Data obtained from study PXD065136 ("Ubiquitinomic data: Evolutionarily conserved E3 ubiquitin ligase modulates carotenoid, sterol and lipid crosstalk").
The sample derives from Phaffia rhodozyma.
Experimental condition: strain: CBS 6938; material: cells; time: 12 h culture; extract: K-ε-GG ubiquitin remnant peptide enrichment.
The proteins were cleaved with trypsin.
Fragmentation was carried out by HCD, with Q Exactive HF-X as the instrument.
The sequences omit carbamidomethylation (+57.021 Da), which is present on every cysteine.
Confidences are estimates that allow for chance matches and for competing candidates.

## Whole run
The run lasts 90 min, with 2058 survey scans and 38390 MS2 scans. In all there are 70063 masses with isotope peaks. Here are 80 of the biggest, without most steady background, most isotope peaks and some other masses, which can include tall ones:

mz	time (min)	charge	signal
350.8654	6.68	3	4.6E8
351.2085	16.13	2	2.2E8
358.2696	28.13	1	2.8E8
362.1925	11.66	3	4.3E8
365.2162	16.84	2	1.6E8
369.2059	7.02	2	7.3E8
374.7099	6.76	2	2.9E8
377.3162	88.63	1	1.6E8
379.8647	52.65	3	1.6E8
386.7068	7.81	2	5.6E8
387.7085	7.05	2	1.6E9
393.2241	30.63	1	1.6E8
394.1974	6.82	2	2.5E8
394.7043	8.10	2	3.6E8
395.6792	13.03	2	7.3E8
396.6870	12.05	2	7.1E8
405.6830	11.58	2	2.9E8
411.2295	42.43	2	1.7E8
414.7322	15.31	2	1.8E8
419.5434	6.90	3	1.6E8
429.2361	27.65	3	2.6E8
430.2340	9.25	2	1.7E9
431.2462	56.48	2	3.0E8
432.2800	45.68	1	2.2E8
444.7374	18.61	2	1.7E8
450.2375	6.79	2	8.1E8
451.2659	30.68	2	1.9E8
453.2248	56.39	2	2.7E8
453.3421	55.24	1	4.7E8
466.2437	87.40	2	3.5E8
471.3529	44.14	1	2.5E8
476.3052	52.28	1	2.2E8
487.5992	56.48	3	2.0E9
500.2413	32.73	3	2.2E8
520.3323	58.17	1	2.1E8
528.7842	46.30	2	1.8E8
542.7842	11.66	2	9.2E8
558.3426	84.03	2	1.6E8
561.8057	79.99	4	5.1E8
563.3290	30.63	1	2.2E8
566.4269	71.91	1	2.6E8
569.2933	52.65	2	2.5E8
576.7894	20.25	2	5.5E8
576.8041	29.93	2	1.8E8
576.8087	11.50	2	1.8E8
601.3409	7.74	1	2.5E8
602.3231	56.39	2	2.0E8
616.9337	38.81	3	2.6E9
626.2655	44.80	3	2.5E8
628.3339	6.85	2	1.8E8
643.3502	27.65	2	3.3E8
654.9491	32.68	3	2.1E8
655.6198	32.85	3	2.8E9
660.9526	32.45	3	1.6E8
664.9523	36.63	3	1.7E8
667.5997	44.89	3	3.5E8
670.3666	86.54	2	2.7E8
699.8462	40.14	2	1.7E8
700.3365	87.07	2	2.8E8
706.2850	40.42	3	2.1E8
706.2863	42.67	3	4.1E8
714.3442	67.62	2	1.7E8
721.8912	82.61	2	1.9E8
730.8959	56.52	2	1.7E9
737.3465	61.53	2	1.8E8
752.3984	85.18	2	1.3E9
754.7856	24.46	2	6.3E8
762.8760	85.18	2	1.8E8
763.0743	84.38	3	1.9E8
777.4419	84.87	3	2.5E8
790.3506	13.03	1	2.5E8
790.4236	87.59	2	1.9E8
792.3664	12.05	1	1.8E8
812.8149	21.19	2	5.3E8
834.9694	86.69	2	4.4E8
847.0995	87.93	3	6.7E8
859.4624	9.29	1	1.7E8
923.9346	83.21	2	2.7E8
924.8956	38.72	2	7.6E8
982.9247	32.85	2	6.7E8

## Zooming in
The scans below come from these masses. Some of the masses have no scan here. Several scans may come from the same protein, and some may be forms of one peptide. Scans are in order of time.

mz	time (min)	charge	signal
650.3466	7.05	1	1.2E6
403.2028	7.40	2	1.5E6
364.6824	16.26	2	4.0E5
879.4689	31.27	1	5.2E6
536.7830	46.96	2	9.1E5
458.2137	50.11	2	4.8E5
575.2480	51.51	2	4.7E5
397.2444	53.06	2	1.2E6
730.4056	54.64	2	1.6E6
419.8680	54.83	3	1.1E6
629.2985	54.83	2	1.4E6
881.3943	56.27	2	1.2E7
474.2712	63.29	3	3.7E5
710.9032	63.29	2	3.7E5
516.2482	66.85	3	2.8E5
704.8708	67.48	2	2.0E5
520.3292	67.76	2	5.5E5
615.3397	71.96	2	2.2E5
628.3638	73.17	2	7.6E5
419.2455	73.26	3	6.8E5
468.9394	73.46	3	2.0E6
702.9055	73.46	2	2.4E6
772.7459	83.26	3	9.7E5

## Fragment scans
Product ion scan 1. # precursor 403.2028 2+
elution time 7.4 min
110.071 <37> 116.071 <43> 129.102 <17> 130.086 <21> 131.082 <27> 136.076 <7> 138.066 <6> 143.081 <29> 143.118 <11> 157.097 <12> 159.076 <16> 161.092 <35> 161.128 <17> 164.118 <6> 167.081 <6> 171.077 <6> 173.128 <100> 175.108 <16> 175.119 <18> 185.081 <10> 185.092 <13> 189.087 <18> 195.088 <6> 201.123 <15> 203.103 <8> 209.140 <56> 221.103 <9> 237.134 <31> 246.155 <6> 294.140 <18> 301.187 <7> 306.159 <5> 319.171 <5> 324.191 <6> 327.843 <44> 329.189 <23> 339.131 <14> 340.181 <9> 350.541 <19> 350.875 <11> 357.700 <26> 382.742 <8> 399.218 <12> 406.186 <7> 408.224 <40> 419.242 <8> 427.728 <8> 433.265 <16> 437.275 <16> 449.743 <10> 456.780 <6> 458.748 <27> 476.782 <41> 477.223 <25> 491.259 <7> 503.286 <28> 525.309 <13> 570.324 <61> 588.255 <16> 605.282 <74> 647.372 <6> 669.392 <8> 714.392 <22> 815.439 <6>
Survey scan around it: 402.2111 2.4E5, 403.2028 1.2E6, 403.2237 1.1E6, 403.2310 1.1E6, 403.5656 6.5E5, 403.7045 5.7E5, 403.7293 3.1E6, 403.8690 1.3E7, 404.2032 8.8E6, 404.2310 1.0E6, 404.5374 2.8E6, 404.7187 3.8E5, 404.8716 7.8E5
Rank 1: TVQACAR
ID confidence: almost certain, 98%
Protein: Zn(2)-C6 fungal-type DNA-binding domain (A0A0F7SIE9, Phaffia rhodozyma)
Ion assignments: 175.119: y_1; 246.155: y_2; 406.186: y_3; 477.223: y_4; 605.282: y_5; 201.123: b_2; 588.255: y_5-17; 173.128: a_2; 301.187: a_3

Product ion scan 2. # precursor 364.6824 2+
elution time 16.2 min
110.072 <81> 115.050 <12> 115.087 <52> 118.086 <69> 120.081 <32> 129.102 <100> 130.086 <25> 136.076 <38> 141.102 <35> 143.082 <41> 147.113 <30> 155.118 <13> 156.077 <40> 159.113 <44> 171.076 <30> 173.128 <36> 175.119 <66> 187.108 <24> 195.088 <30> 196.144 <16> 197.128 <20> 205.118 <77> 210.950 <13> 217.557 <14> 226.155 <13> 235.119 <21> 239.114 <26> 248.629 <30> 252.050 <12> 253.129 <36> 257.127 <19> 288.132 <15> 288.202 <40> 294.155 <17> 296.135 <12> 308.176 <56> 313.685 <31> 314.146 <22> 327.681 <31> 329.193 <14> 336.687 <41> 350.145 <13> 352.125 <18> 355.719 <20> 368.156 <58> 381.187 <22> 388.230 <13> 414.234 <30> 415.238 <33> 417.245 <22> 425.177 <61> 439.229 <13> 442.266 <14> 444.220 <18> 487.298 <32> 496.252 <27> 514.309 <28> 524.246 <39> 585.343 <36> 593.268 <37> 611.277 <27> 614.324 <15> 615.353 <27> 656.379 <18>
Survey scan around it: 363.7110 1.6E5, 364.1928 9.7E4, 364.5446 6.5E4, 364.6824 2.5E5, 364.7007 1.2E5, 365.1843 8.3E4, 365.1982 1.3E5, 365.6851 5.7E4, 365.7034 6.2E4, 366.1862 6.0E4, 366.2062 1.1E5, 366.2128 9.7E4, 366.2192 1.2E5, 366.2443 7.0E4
Rank 1: TEHGVSV
ID confidence: less likely, 35%
Protein: LisH motif-containing protein (A0A0F7SRV6, Phaffia rhodozyma), if the peptide is right
Ion assignments: 118.086: y_1; 205.118: y_2; 368.156: b_3; 425.177: b_4; 524.246: b_5; 611.277: b_6; 187.108: y_2-18; 350.145: b_3-18; 593.268: b_6-18; 496.252: a_5; 294.155: int. HGV; 381.187: int. HGVS; 110.072: H immonium

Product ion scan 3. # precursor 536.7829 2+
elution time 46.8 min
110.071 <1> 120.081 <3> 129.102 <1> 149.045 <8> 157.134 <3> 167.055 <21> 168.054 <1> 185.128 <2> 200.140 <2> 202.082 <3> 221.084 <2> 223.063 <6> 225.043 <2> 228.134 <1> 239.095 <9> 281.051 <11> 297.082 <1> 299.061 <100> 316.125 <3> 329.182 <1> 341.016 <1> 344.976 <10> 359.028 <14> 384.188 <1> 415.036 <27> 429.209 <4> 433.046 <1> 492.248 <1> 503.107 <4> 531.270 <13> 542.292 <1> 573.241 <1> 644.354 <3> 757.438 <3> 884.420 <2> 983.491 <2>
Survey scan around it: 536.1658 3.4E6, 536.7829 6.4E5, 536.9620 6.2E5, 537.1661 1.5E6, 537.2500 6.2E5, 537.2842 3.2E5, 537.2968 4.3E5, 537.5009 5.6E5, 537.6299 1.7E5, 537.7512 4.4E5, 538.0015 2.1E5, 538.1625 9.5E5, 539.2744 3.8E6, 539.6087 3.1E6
Rank 1: no reliable match

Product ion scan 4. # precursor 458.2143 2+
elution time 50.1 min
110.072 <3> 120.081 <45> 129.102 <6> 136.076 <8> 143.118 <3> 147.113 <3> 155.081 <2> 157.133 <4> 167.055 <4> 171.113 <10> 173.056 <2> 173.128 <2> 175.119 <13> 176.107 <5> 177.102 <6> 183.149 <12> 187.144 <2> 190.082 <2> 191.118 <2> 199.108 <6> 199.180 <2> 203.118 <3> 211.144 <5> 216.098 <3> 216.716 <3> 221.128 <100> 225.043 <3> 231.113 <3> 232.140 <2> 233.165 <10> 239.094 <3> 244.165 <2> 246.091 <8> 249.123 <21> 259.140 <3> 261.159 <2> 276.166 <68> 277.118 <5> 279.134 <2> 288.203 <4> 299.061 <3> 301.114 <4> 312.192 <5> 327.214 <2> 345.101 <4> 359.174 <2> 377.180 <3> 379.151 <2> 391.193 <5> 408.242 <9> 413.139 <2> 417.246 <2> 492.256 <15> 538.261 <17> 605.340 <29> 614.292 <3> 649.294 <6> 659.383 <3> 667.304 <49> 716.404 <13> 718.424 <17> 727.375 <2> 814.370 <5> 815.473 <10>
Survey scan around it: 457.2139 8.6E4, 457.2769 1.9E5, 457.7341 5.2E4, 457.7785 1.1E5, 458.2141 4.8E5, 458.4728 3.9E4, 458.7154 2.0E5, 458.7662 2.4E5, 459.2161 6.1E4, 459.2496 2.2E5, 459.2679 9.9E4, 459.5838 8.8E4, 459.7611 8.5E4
Rank 1: TFEFDTR
ID confidence: almost certain, 99%
Protein: Zn(2)-C6 fungal-type DNA-binding domain (A0A0F7SIE9, Phaffia rhodozyma)
Ion assignments: 175.119: y_1; 276.166: y_2; 391.193: y_3; 538.261: y_4; 667.304: y_5; 814.370: y_6; 249.123: b_2; 259.140: y_2-17; 649.294: y_5-18; 231.113: b_2-18; 221.128: a_2; 277.118: int. FE; 120.081: F immonium

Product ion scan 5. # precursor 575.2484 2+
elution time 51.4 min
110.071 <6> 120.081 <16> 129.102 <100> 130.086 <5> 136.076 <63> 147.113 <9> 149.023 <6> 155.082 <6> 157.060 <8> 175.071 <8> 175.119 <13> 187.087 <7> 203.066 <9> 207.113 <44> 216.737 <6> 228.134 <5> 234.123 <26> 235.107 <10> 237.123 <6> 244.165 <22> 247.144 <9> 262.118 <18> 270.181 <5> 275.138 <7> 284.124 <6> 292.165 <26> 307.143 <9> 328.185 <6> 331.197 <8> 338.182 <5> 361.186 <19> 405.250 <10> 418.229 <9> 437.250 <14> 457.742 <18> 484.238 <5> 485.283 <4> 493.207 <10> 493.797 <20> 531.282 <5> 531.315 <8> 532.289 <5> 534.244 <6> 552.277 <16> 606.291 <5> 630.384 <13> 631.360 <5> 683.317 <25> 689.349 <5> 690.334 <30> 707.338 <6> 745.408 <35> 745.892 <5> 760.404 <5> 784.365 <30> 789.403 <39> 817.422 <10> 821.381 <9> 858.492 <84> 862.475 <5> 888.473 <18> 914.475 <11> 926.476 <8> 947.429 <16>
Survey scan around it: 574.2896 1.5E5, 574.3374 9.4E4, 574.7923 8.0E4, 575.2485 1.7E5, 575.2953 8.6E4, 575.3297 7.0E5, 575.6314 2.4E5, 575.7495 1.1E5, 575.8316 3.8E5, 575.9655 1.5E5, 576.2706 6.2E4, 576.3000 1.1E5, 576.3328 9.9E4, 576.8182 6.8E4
Rank 1: SDYTMDVYR
ID confidence: almost certain, 99%
Protein: Tyrosine--tRNA ligase (A0A0F7SRF6, Phaffia rhodozyma)
Ion assignments: 175.119: y_1; 338.182: y_2; 437.250: y_3; 552.277: y_4; 683.317: y_5; 784.365: y_6; 947.429: y_7; 203.066: b_2; 175.071: a_2; 136.076: Y immonium
Apparently also in the isolation window: YKIDVLSSPK, 2+, precursor 575.33. Ions: 147.113: y_1; 244.165: y_2; 292.165: b_2; 331.197: y_3; 405.250: b_3; 418.229: y_4; 531.315: y_5; 630.384: y_6; 745.408: y_7; 858.492: y_8

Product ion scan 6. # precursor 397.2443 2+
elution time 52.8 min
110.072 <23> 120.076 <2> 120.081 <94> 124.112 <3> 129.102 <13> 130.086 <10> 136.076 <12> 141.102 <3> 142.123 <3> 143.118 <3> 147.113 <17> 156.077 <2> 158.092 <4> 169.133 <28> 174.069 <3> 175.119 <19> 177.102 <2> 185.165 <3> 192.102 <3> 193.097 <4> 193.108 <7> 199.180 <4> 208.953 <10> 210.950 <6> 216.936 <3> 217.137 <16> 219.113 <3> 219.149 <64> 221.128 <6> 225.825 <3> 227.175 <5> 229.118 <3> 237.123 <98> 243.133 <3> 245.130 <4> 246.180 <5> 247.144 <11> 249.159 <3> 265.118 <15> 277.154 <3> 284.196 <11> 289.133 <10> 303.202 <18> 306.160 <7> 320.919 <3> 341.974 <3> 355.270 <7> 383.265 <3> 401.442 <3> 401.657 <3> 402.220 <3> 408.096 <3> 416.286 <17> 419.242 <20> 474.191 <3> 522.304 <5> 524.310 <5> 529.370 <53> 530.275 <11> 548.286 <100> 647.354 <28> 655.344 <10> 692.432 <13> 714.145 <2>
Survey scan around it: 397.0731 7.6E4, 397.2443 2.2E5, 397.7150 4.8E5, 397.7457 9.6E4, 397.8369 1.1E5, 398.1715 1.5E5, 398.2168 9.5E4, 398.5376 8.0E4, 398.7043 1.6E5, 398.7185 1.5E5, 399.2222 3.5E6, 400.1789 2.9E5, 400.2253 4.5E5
Rank 1: TYLLGVK
ID confidence: almost certain, 99%
Protein: Zn(2)-C6 fungal-type DNA-binding domain (A0A0F7SIE9, Phaffia rhodozyma)
Ion assignments: 147.113: y_1; 246.180: y_2; 303.202: y_3; 416.286: y_4; 529.370: y_5; 692.432: y_6; 265.118: b_2; 129.102: y_1-18; 130.086: y_1-17; 237.123: a_2; 284.196: int. LLG; 383.265: int. LLGV; 136.076: Y immonium

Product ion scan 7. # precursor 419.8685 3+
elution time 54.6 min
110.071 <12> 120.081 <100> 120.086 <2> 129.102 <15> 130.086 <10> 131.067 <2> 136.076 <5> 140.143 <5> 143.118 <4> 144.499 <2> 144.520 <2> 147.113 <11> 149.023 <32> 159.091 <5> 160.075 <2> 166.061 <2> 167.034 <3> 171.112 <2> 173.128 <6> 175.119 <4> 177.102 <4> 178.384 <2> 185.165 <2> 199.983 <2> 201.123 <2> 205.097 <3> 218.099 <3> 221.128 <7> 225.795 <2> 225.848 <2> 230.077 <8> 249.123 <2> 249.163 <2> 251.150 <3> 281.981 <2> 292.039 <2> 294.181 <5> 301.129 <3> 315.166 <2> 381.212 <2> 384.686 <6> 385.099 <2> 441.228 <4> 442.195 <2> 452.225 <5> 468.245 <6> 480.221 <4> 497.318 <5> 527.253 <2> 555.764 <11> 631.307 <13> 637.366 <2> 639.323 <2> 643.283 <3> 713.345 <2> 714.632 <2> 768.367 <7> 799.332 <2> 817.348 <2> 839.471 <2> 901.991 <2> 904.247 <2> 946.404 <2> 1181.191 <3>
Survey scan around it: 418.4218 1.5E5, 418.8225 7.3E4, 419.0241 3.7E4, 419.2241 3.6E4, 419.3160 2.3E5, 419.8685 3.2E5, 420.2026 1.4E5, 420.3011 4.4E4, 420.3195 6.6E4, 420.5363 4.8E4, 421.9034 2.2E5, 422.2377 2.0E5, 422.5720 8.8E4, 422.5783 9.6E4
Rank 1: FGGDLHYSSFK
ID confidence: almost certain, 99%
Protein: Tyrosine--tRNA ligase (A0A0F7SRF6, Phaffia rhodozyma)
Ion assignments: 147.113: y_1; 294.181: y_2; 381.212: y_3; 468.245: y_4; 631.307: y_5; 768.367: y_6; 384.686: y_6^2; 441.228: y_7^2; 527.253: y_9^2; 555.764: y_10^2; 205.097: b_2; 129.102: y_1-18; 130.086: y_1-17; 946.404: b_9-18; 177.102: a_2; 230.077: int. GGD; 251.150: int. LH; 301.129: int. HY; 110.071: H immonium; 120.081: F immonium; 136.076: Y immonium

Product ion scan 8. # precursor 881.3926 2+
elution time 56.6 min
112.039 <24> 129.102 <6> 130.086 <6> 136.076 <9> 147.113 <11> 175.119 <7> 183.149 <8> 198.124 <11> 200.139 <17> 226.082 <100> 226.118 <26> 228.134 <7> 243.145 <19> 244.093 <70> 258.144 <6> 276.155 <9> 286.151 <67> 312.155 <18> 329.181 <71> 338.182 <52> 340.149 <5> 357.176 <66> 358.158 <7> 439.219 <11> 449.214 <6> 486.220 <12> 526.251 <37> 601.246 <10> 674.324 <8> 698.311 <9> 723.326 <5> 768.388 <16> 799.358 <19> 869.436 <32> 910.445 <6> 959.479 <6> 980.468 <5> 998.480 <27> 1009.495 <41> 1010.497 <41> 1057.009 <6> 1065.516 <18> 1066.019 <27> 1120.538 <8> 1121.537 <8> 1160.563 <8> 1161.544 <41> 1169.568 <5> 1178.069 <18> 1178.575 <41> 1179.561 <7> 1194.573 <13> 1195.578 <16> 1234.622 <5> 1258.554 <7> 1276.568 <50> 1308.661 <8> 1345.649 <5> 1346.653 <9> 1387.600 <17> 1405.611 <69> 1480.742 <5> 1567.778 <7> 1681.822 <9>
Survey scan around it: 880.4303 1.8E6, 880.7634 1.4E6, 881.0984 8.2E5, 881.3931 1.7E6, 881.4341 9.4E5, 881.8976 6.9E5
Rank 1: [Acetyl]-SNIEDYETK[GG]SYEK
ID confidence: almost certain, 99%
Protein: Amino acid permease (A0A0F7SQ91, Phaffia rhodozyma)
Ion assignments: 147.113: y_1; 276.155: y_2; 439.219: y_3; 526.251: y_4; 768.388: y_5; 869.436: y_6; 998.480: y_7; 1161.544: y_8; 1276.568: y_9; 1405.611: y_10; 244.093: b_2; 357.176: b_3; 486.220: b_4; 601.246: b_5; 129.102: y_1-18; 130.086: y_1-17; 258.144: y_2-18; 980.468: y_7-18; 1258.554: y_9-18; 1387.600: y_10-18; 226.082: b_2-18; 340.149: b_3-17; 329.181: a_3; 200.139: int. NI-28; 228.134: int. NI; 358.158: int. IED; 136.076: Y immonium

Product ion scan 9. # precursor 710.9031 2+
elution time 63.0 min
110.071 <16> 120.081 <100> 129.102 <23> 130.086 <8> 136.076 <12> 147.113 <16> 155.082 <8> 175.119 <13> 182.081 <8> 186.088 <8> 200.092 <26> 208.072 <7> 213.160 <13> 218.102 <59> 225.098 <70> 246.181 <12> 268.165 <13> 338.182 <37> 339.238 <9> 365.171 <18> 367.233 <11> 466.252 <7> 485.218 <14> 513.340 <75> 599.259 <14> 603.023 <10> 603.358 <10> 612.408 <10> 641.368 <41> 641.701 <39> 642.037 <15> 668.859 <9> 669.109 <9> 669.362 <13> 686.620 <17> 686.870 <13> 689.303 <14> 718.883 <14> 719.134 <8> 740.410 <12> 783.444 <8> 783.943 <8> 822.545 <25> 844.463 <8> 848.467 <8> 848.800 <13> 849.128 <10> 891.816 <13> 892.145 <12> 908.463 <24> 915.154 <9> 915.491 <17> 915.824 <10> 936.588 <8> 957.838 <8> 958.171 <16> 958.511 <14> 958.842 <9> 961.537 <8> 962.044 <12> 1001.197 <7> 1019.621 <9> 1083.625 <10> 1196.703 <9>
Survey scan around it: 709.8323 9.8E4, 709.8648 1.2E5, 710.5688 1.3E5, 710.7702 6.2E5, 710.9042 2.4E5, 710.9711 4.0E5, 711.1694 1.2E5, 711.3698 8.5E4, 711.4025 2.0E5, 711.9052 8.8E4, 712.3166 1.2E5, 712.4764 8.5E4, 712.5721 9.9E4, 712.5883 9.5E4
Rank 1: SHLM[Oxidation]NPIVPGLVK
ID confidence: almost certain, 99%
Protein: Tyrosine--tRNA ligase (A0A0F7SRF6, Phaffia rhodozyma)
Ion assignments: 147.113: y_1; 246.181: y_2; 513.340: y_5; 612.408: y_6; 822.545: y_8; 936.588: y_9; 1083.625: y_10; 1196.703: y_11; 225.098: b_2; 338.182: b_3; 485.218: b_4; 599.259: b_5; 908.463: b_8; 129.102: y_1-18; 130.086: y_1-17; 1019.621: y_10-64; 844.463: b_8-64; 268.165: int. PGL; 367.233: int. IVPG; 110.071: H immonium

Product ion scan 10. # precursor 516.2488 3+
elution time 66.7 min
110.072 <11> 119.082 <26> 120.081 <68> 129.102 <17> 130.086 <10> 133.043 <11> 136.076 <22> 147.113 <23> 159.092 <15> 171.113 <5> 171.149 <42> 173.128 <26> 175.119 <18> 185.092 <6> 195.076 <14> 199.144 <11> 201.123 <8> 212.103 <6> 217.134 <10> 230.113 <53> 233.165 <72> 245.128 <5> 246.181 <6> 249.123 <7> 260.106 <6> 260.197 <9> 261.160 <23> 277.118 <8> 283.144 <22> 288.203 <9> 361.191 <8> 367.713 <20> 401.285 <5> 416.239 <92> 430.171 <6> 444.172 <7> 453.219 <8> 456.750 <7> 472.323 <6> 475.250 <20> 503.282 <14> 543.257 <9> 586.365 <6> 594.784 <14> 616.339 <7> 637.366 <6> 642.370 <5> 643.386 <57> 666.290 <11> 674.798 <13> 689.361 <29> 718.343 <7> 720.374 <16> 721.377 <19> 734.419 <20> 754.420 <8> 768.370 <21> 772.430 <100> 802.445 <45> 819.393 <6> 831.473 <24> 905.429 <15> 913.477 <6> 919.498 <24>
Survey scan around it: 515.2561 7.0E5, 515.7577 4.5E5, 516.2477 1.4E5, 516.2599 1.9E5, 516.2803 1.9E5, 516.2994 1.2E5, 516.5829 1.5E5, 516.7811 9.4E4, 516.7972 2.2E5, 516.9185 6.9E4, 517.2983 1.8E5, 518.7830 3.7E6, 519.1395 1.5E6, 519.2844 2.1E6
Rank 1: VVCPWHGACFSVK
ID confidence: almost certain, 99%
Protein: Flavo protein (A0A0F7STA1, Phaffia rhodozyma)
Ion assignments: 147.113: y_1; 246.181: y_2; 768.370: y_7; 905.429: y_8; 453.219: y_8^2; 594.784: y_10^2; 674.798: y_11^2; 199.144: b_2; 129.102: y_1-18; 130.086: y_1-17; 666.290: y_11-17^2; 171.149: a_2; 444.172: int. CPW; 110.072: H immonium; 120.081: F immonium; 133.043: C(cam) immonium; 159.092: W immonium

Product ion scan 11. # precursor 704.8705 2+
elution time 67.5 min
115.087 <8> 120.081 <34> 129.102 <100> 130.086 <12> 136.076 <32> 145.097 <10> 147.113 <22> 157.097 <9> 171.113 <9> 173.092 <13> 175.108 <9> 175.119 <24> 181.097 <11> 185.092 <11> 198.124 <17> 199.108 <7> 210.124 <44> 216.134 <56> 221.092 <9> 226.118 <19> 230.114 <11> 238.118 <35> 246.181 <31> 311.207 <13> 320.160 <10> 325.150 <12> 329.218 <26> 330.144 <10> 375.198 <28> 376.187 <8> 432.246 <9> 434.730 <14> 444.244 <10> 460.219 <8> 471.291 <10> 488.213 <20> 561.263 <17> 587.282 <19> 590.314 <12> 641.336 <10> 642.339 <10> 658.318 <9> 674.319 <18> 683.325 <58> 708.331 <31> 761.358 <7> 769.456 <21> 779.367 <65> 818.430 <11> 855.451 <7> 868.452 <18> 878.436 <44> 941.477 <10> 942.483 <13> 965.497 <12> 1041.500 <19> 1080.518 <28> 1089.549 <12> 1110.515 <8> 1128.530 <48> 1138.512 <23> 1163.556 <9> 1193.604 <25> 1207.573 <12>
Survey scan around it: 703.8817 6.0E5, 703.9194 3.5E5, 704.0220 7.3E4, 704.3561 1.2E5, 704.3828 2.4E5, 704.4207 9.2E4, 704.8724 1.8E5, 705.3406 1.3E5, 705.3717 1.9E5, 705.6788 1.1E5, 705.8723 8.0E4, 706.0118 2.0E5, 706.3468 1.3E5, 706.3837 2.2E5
Rank 1: SKIDFLDSAADVK
ID confidence: almost certain, 99%
Protein: Tyrosine--tRNA ligase (A0A0F7SRF6, Phaffia rhodozyma)
Ion assignments: 147.113: y_1; 246.181: y_2; 432.246: y_4; 590.314: y_6; 818.430: y_8; 965.497: y_9; 1080.518: y_10; 1193.604: y_11; 216.134: b_2; 329.218: b_3; 444.244: b_4; 1163.556: b_11; 129.102: y_1-18; 130.086: y_1-17; 198.124: b_2-18; 199.108: b_2-17; 311.207: b_3-18; 230.114: int. SAA; 376.187: int. IDF; 120.081: F immonium

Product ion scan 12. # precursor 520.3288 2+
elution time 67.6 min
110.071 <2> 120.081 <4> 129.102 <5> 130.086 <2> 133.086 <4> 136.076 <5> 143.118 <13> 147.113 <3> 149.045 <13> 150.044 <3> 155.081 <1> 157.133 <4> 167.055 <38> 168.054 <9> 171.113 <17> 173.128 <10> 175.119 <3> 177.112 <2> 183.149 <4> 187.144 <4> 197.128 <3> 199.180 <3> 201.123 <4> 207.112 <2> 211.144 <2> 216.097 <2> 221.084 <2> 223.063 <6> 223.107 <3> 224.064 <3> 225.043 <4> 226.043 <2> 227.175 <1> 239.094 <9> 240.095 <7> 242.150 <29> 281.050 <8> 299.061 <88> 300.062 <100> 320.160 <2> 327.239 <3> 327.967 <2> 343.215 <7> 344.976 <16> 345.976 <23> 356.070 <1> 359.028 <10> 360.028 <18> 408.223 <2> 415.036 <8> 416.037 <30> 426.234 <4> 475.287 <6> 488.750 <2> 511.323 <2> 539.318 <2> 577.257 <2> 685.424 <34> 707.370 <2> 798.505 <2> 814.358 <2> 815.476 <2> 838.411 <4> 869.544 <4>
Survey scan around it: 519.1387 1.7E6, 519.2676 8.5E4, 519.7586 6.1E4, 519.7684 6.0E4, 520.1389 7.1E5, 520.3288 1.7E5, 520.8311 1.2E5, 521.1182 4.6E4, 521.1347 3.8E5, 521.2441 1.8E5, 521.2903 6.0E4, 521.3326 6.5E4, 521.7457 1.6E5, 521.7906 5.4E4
Rank 1: AVAIPISQLK
ID confidence: almost certain, 99%
Protein: Tyrosine--tRNA ligase (A0A0F7SRF6, Phaffia rhodozyma)
Ion assignments: 147.113: y_1; 475.287: y_4; 685.424: y_6; 343.215: y_6^2; 798.505: y_7; 869.544: y_8; 171.113: b_2; 242.150: b_3; 129.102: y_1-18; 130.086: y_1-17; 143.118: a_2; 511.323: precursor-18^2

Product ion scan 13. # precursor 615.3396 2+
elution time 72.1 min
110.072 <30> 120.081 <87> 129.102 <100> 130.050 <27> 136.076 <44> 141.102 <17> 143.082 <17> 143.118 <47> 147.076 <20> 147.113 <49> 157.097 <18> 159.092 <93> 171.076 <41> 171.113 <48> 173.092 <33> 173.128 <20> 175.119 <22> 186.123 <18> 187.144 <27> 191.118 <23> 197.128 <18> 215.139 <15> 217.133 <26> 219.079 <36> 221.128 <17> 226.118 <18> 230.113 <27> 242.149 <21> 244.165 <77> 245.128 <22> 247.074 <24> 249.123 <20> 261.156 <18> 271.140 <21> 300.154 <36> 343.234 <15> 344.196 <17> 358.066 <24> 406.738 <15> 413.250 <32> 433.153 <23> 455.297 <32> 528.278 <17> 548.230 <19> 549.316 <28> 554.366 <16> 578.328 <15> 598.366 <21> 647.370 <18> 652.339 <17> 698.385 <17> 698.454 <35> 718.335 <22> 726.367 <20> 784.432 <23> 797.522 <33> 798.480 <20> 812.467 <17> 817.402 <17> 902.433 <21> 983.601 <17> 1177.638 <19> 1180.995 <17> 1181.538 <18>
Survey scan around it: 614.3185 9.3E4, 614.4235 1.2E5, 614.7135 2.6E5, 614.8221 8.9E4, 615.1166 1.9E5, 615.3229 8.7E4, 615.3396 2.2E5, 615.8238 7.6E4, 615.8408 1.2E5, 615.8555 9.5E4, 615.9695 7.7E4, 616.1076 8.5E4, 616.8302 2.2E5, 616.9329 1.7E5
Rank 1: DMWVK[GG]IVPK
ID confidence: almost certain, 99%
Protein: Zn(2)-C6 fungal-type DNA-binding domain (A0A0F7SIE9, Phaffia rhodozyma)
Ion assignments: 147.113: y_1; 244.165: y_2; 343.234: y_3; 698.454: y_5; 797.522: y_6; 983.601: y_7; 247.074: b_2; 433.153: b_3; 129.102: y_1-18; 549.316: y_8-17^2; 219.079: a_2; 455.297: int. VK[GG]I; 554.366: int. VK[GG]IV; 159.092: W immonium

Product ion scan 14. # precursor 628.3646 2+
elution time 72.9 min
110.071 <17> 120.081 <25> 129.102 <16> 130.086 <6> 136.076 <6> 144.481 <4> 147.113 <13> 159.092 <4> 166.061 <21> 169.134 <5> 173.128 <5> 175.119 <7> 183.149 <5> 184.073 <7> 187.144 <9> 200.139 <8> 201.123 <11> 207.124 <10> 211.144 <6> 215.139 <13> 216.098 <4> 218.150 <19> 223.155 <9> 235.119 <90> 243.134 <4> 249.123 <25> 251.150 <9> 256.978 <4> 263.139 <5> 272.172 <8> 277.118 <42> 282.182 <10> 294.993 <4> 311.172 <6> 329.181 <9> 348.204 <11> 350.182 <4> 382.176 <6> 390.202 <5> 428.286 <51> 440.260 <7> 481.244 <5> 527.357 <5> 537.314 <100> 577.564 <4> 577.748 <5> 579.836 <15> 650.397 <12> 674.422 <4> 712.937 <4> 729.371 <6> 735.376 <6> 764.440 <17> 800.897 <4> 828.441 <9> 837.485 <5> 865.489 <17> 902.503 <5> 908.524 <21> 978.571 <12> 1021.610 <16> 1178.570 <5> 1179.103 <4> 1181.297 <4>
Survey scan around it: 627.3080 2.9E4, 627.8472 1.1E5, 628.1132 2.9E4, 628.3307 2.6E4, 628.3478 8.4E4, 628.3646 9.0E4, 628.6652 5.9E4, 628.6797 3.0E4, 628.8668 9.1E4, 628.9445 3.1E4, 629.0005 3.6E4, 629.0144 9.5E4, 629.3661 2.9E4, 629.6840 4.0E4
Rank 1: PHIAYFVPLAK
ID confidence: almost certain, 99%
Protein: Tyrosine--tRNA ligase (A0A0F7SRF6, Phaffia rhodozyma)
Ion assignments: 147.113: y_1; 218.150: y_2; 428.286: y_4; 527.357: y_5; 674.422: y_6; 837.485: y_7; 908.524: y_8; 1021.610: y_9; 579.836: y_10^2; 235.119: b_2; 348.204: b_3; 729.371: b_6; 828.441: b_7; 129.102: y_1-18; 130.086: y_1-17; 200.139: y_2-18; 201.123: y_2-17; 207.124: a_2; 183.149: int. PL-28; 211.144: int. PL; 223.155: int. HI-28; 251.150: int. HI; 282.182: int. PLA; 382.176: int. AYF; 481.244: int. AYFV; 110.071: H immonium; 120.081: F immonium; 136.076: Y immonium

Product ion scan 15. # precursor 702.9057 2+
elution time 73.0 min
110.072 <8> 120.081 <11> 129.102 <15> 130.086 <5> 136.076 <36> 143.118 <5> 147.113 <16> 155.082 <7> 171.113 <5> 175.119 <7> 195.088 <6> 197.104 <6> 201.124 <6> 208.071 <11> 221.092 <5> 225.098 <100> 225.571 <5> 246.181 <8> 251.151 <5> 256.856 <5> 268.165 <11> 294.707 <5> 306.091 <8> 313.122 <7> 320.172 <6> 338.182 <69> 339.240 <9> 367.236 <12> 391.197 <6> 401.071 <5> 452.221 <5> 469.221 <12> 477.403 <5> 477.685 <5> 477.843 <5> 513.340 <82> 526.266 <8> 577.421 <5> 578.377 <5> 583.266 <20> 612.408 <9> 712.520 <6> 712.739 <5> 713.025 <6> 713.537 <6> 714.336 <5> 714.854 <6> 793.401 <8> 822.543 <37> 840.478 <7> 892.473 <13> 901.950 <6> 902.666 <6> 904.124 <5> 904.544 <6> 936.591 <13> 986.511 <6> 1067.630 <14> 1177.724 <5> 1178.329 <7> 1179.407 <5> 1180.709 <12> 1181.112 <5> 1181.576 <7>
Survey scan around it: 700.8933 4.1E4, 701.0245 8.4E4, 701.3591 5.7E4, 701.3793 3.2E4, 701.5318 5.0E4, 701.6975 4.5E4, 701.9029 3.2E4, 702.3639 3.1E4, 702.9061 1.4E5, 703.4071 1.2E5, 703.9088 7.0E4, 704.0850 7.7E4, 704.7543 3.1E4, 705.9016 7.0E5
Against scan 9, the neutral mass is about 15.99 Da lighter. Recurring here: scan 9's b_2, b_3, y_1, y_2, y_5, y_6, y_8 and y_9. Moved by the same mass: that scan's b_4 to 469.221, b_5 to 583.266, b_8 to 892.473, y_10 to 1067.630, y_11 to 1180.709.
Rank 1: SHLMNPIVPGLVK
ID confidence: almost certain, 99%
Protein: Tyrosine--tRNA ligase (A0A0F7SRF6, Phaffia rhodozyma)
Ion assignments: 147.113: y_1; 246.181: y_2; 513.340: y_5; 612.408: y_6; 822.543: y_8; 936.591: y_9; 1067.630: y_10; 1180.709: y_11; 225.098: b_2; 338.182: b_3; 469.221: b_4; 583.266: b_5; 793.401: b_7; 892.473: b_8; 129.102: y_1-18; 130.086: y_1-17; 320.172: b_3-18; 197.104: a_2; 143.118: int. GL-28; 155.082: int. PG; 171.113: int. GL; 251.151: int. HL; 268.165: int. PGL; 367.236: int. IVPG; 110.072: H immonium

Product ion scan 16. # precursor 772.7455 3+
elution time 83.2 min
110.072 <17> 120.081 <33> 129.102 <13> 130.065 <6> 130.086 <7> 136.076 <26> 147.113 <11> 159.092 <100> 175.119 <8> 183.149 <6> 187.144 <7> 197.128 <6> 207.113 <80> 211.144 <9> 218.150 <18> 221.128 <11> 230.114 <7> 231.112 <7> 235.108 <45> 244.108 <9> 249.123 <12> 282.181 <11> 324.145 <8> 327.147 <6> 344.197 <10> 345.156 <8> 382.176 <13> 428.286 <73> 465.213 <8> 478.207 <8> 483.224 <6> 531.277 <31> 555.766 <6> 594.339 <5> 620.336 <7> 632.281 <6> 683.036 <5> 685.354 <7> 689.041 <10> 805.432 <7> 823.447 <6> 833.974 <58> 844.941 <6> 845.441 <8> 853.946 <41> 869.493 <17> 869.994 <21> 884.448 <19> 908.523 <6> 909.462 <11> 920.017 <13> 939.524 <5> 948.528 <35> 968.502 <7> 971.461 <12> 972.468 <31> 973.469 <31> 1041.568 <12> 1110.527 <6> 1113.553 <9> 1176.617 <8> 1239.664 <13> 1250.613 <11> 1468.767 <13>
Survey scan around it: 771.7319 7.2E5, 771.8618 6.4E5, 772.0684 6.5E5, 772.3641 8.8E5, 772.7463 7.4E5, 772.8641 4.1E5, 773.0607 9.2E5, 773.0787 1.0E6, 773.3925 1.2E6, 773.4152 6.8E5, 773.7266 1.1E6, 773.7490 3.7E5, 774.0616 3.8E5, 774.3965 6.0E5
Relative to scan 14, this peptide measures about 1060.50 Da heavier. Shared peaks include scan 14's y_1, y_2, y_4 and y_8.
Rank 1: AYWGTAPTGRPHIAYFVPLAK
ID confidence: highly likely, 90%
Protein: Tyrosine--tRNA ligase (A0A0F7SRF6, Phaffia rhodozyma)
Ion assignments: 147.113: y_1; 218.150: y_2; 428.286: y_4; 908.523: y_8; 833.974: y_15^2; 869.493: y_16^2; 920.017: y_17^2; 948.528: y_18^2; 1041.568: y_19^2; 235.108: b_2; 478.207: b_4; 129.102: y_1-18; 130.086: y_1-17; 939.524: y_18-18^2; 632.281: b_6-18; 207.113: a_2; 183.149: int. PL-28; 197.128: int. VP; 211.144: int. PL; 230.114: int. GTA; 244.108: int. WG; 282.181: int. PLA; 327.147: int. WGT-18; 344.197: int. FVP; 345.156: int. WGT; 110.072: H immonium; 120.081: F immonium; 136.076: Y immonium; 159.092: W immonium; 869.994: y_16^2 M+1
Apparently also in the isolation window: SFFTQPVFLHTQPNAAPSAEK, 3+, precursor 773.06. Ions: 382.176: b_3; 483.224: b_4; 531.277: y_5; 884.448: y_9; 1113.553: y_11; 1250.613: y_12

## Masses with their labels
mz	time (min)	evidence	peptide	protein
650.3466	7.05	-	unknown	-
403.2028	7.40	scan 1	TVQACAR	Zn(2)-C6 fungal-type DNA-binding domain (A0A0F7SIE9)
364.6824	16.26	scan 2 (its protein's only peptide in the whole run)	TEHGVSV (only a guess)	LisH motif-containing protein (A0A0F7SRV6), if the peptide is right (rests on one peptide)
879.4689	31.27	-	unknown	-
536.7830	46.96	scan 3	unknown	-
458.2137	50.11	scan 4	TFEFDTR	Zn(2)-C6 fungal-type DNA-binding domain (A0A0F7SIE9)
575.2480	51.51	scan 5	SDYTMDVYR	Tyrosine--tRNA ligase (A0A0F7SRF6)
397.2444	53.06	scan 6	TYLLGVK	Zn(2)-C6 fungal-type DNA-binding domain (A0A0F7SIE9)
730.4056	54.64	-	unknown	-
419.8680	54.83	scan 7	FGGDLHYSSFK	Tyrosine--tRNA ligase (A0A0F7SRF6)
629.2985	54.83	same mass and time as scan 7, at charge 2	FGGDLHYSSFK	Tyrosine--tRNA ligase (A0A0F7SRF6)
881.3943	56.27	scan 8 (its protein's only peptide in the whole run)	[Acetyl]-SNIEDYETK[GG]SYEK	Amino acid permease (A0A0F7SQ91) (rests on one peptide)
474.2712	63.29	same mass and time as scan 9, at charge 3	SHLM[Oxidation]NPIVPGLVK	Tyrosine--tRNA ligase (A0A0F7SRF6)
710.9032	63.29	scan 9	SHLM[Oxidation]NPIVPGLVK	Tyrosine--tRNA ligase (A0A0F7SRF6)
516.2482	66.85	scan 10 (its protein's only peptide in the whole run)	VVCPWHGACFSVK	Flavo protein (A0A0F7STA1) (rests on one peptide)
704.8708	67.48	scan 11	SKIDFLDSAADVK	Tyrosine--tRNA ligase (A0A0F7SRF6)
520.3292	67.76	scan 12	AVAIPISQLK	Tyrosine--tRNA ligase (A0A0F7SRF6)
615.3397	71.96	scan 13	DMWVK[GG]IVPK	Zn(2)-C6 fungal-type DNA-binding domain (A0A0F7SIE9)
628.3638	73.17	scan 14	PHIAYFVPLAK	Tyrosine--tRNA ligase (A0A0F7SRF6)
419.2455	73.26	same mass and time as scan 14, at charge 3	PHIAYFVPLAK	Tyrosine--tRNA ligase (A0A0F7SRF6)
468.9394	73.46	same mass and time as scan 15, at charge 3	SHLMNPIVPGLVK	Tyrosine--tRNA ligase (A0A0F7SRF6)
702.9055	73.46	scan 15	SHLMNPIVPGLVK	Tyrosine--tRNA ligase (A0A0F7SRF6)
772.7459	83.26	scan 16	AYWGTAPTGRPHIAYFVPLAK	Tyrosine--tRNA ligase (A0A0F7SRF6)

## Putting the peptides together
- Scans 1, 4, 6 and 13: 4 peptides of Zn(2)-C6 fungal-type DNA-binding domain (A0A0F7SIE9, Phaffia rhodozyma). These scans cover residues 87-93, 516-522, 854-860 and 896-904 of its 912 residues.
- Scans 5, 7, 9, 11, 12, 14, 15 and 16: 7 peptides of Tyrosine--tRNA ligase (A0A0F7SRF6, Phaffia rhodozyma). These scans cover residues 38-58, 127-135, 208-220, 231-243, 267-276 and 306-316 of its 435 residues.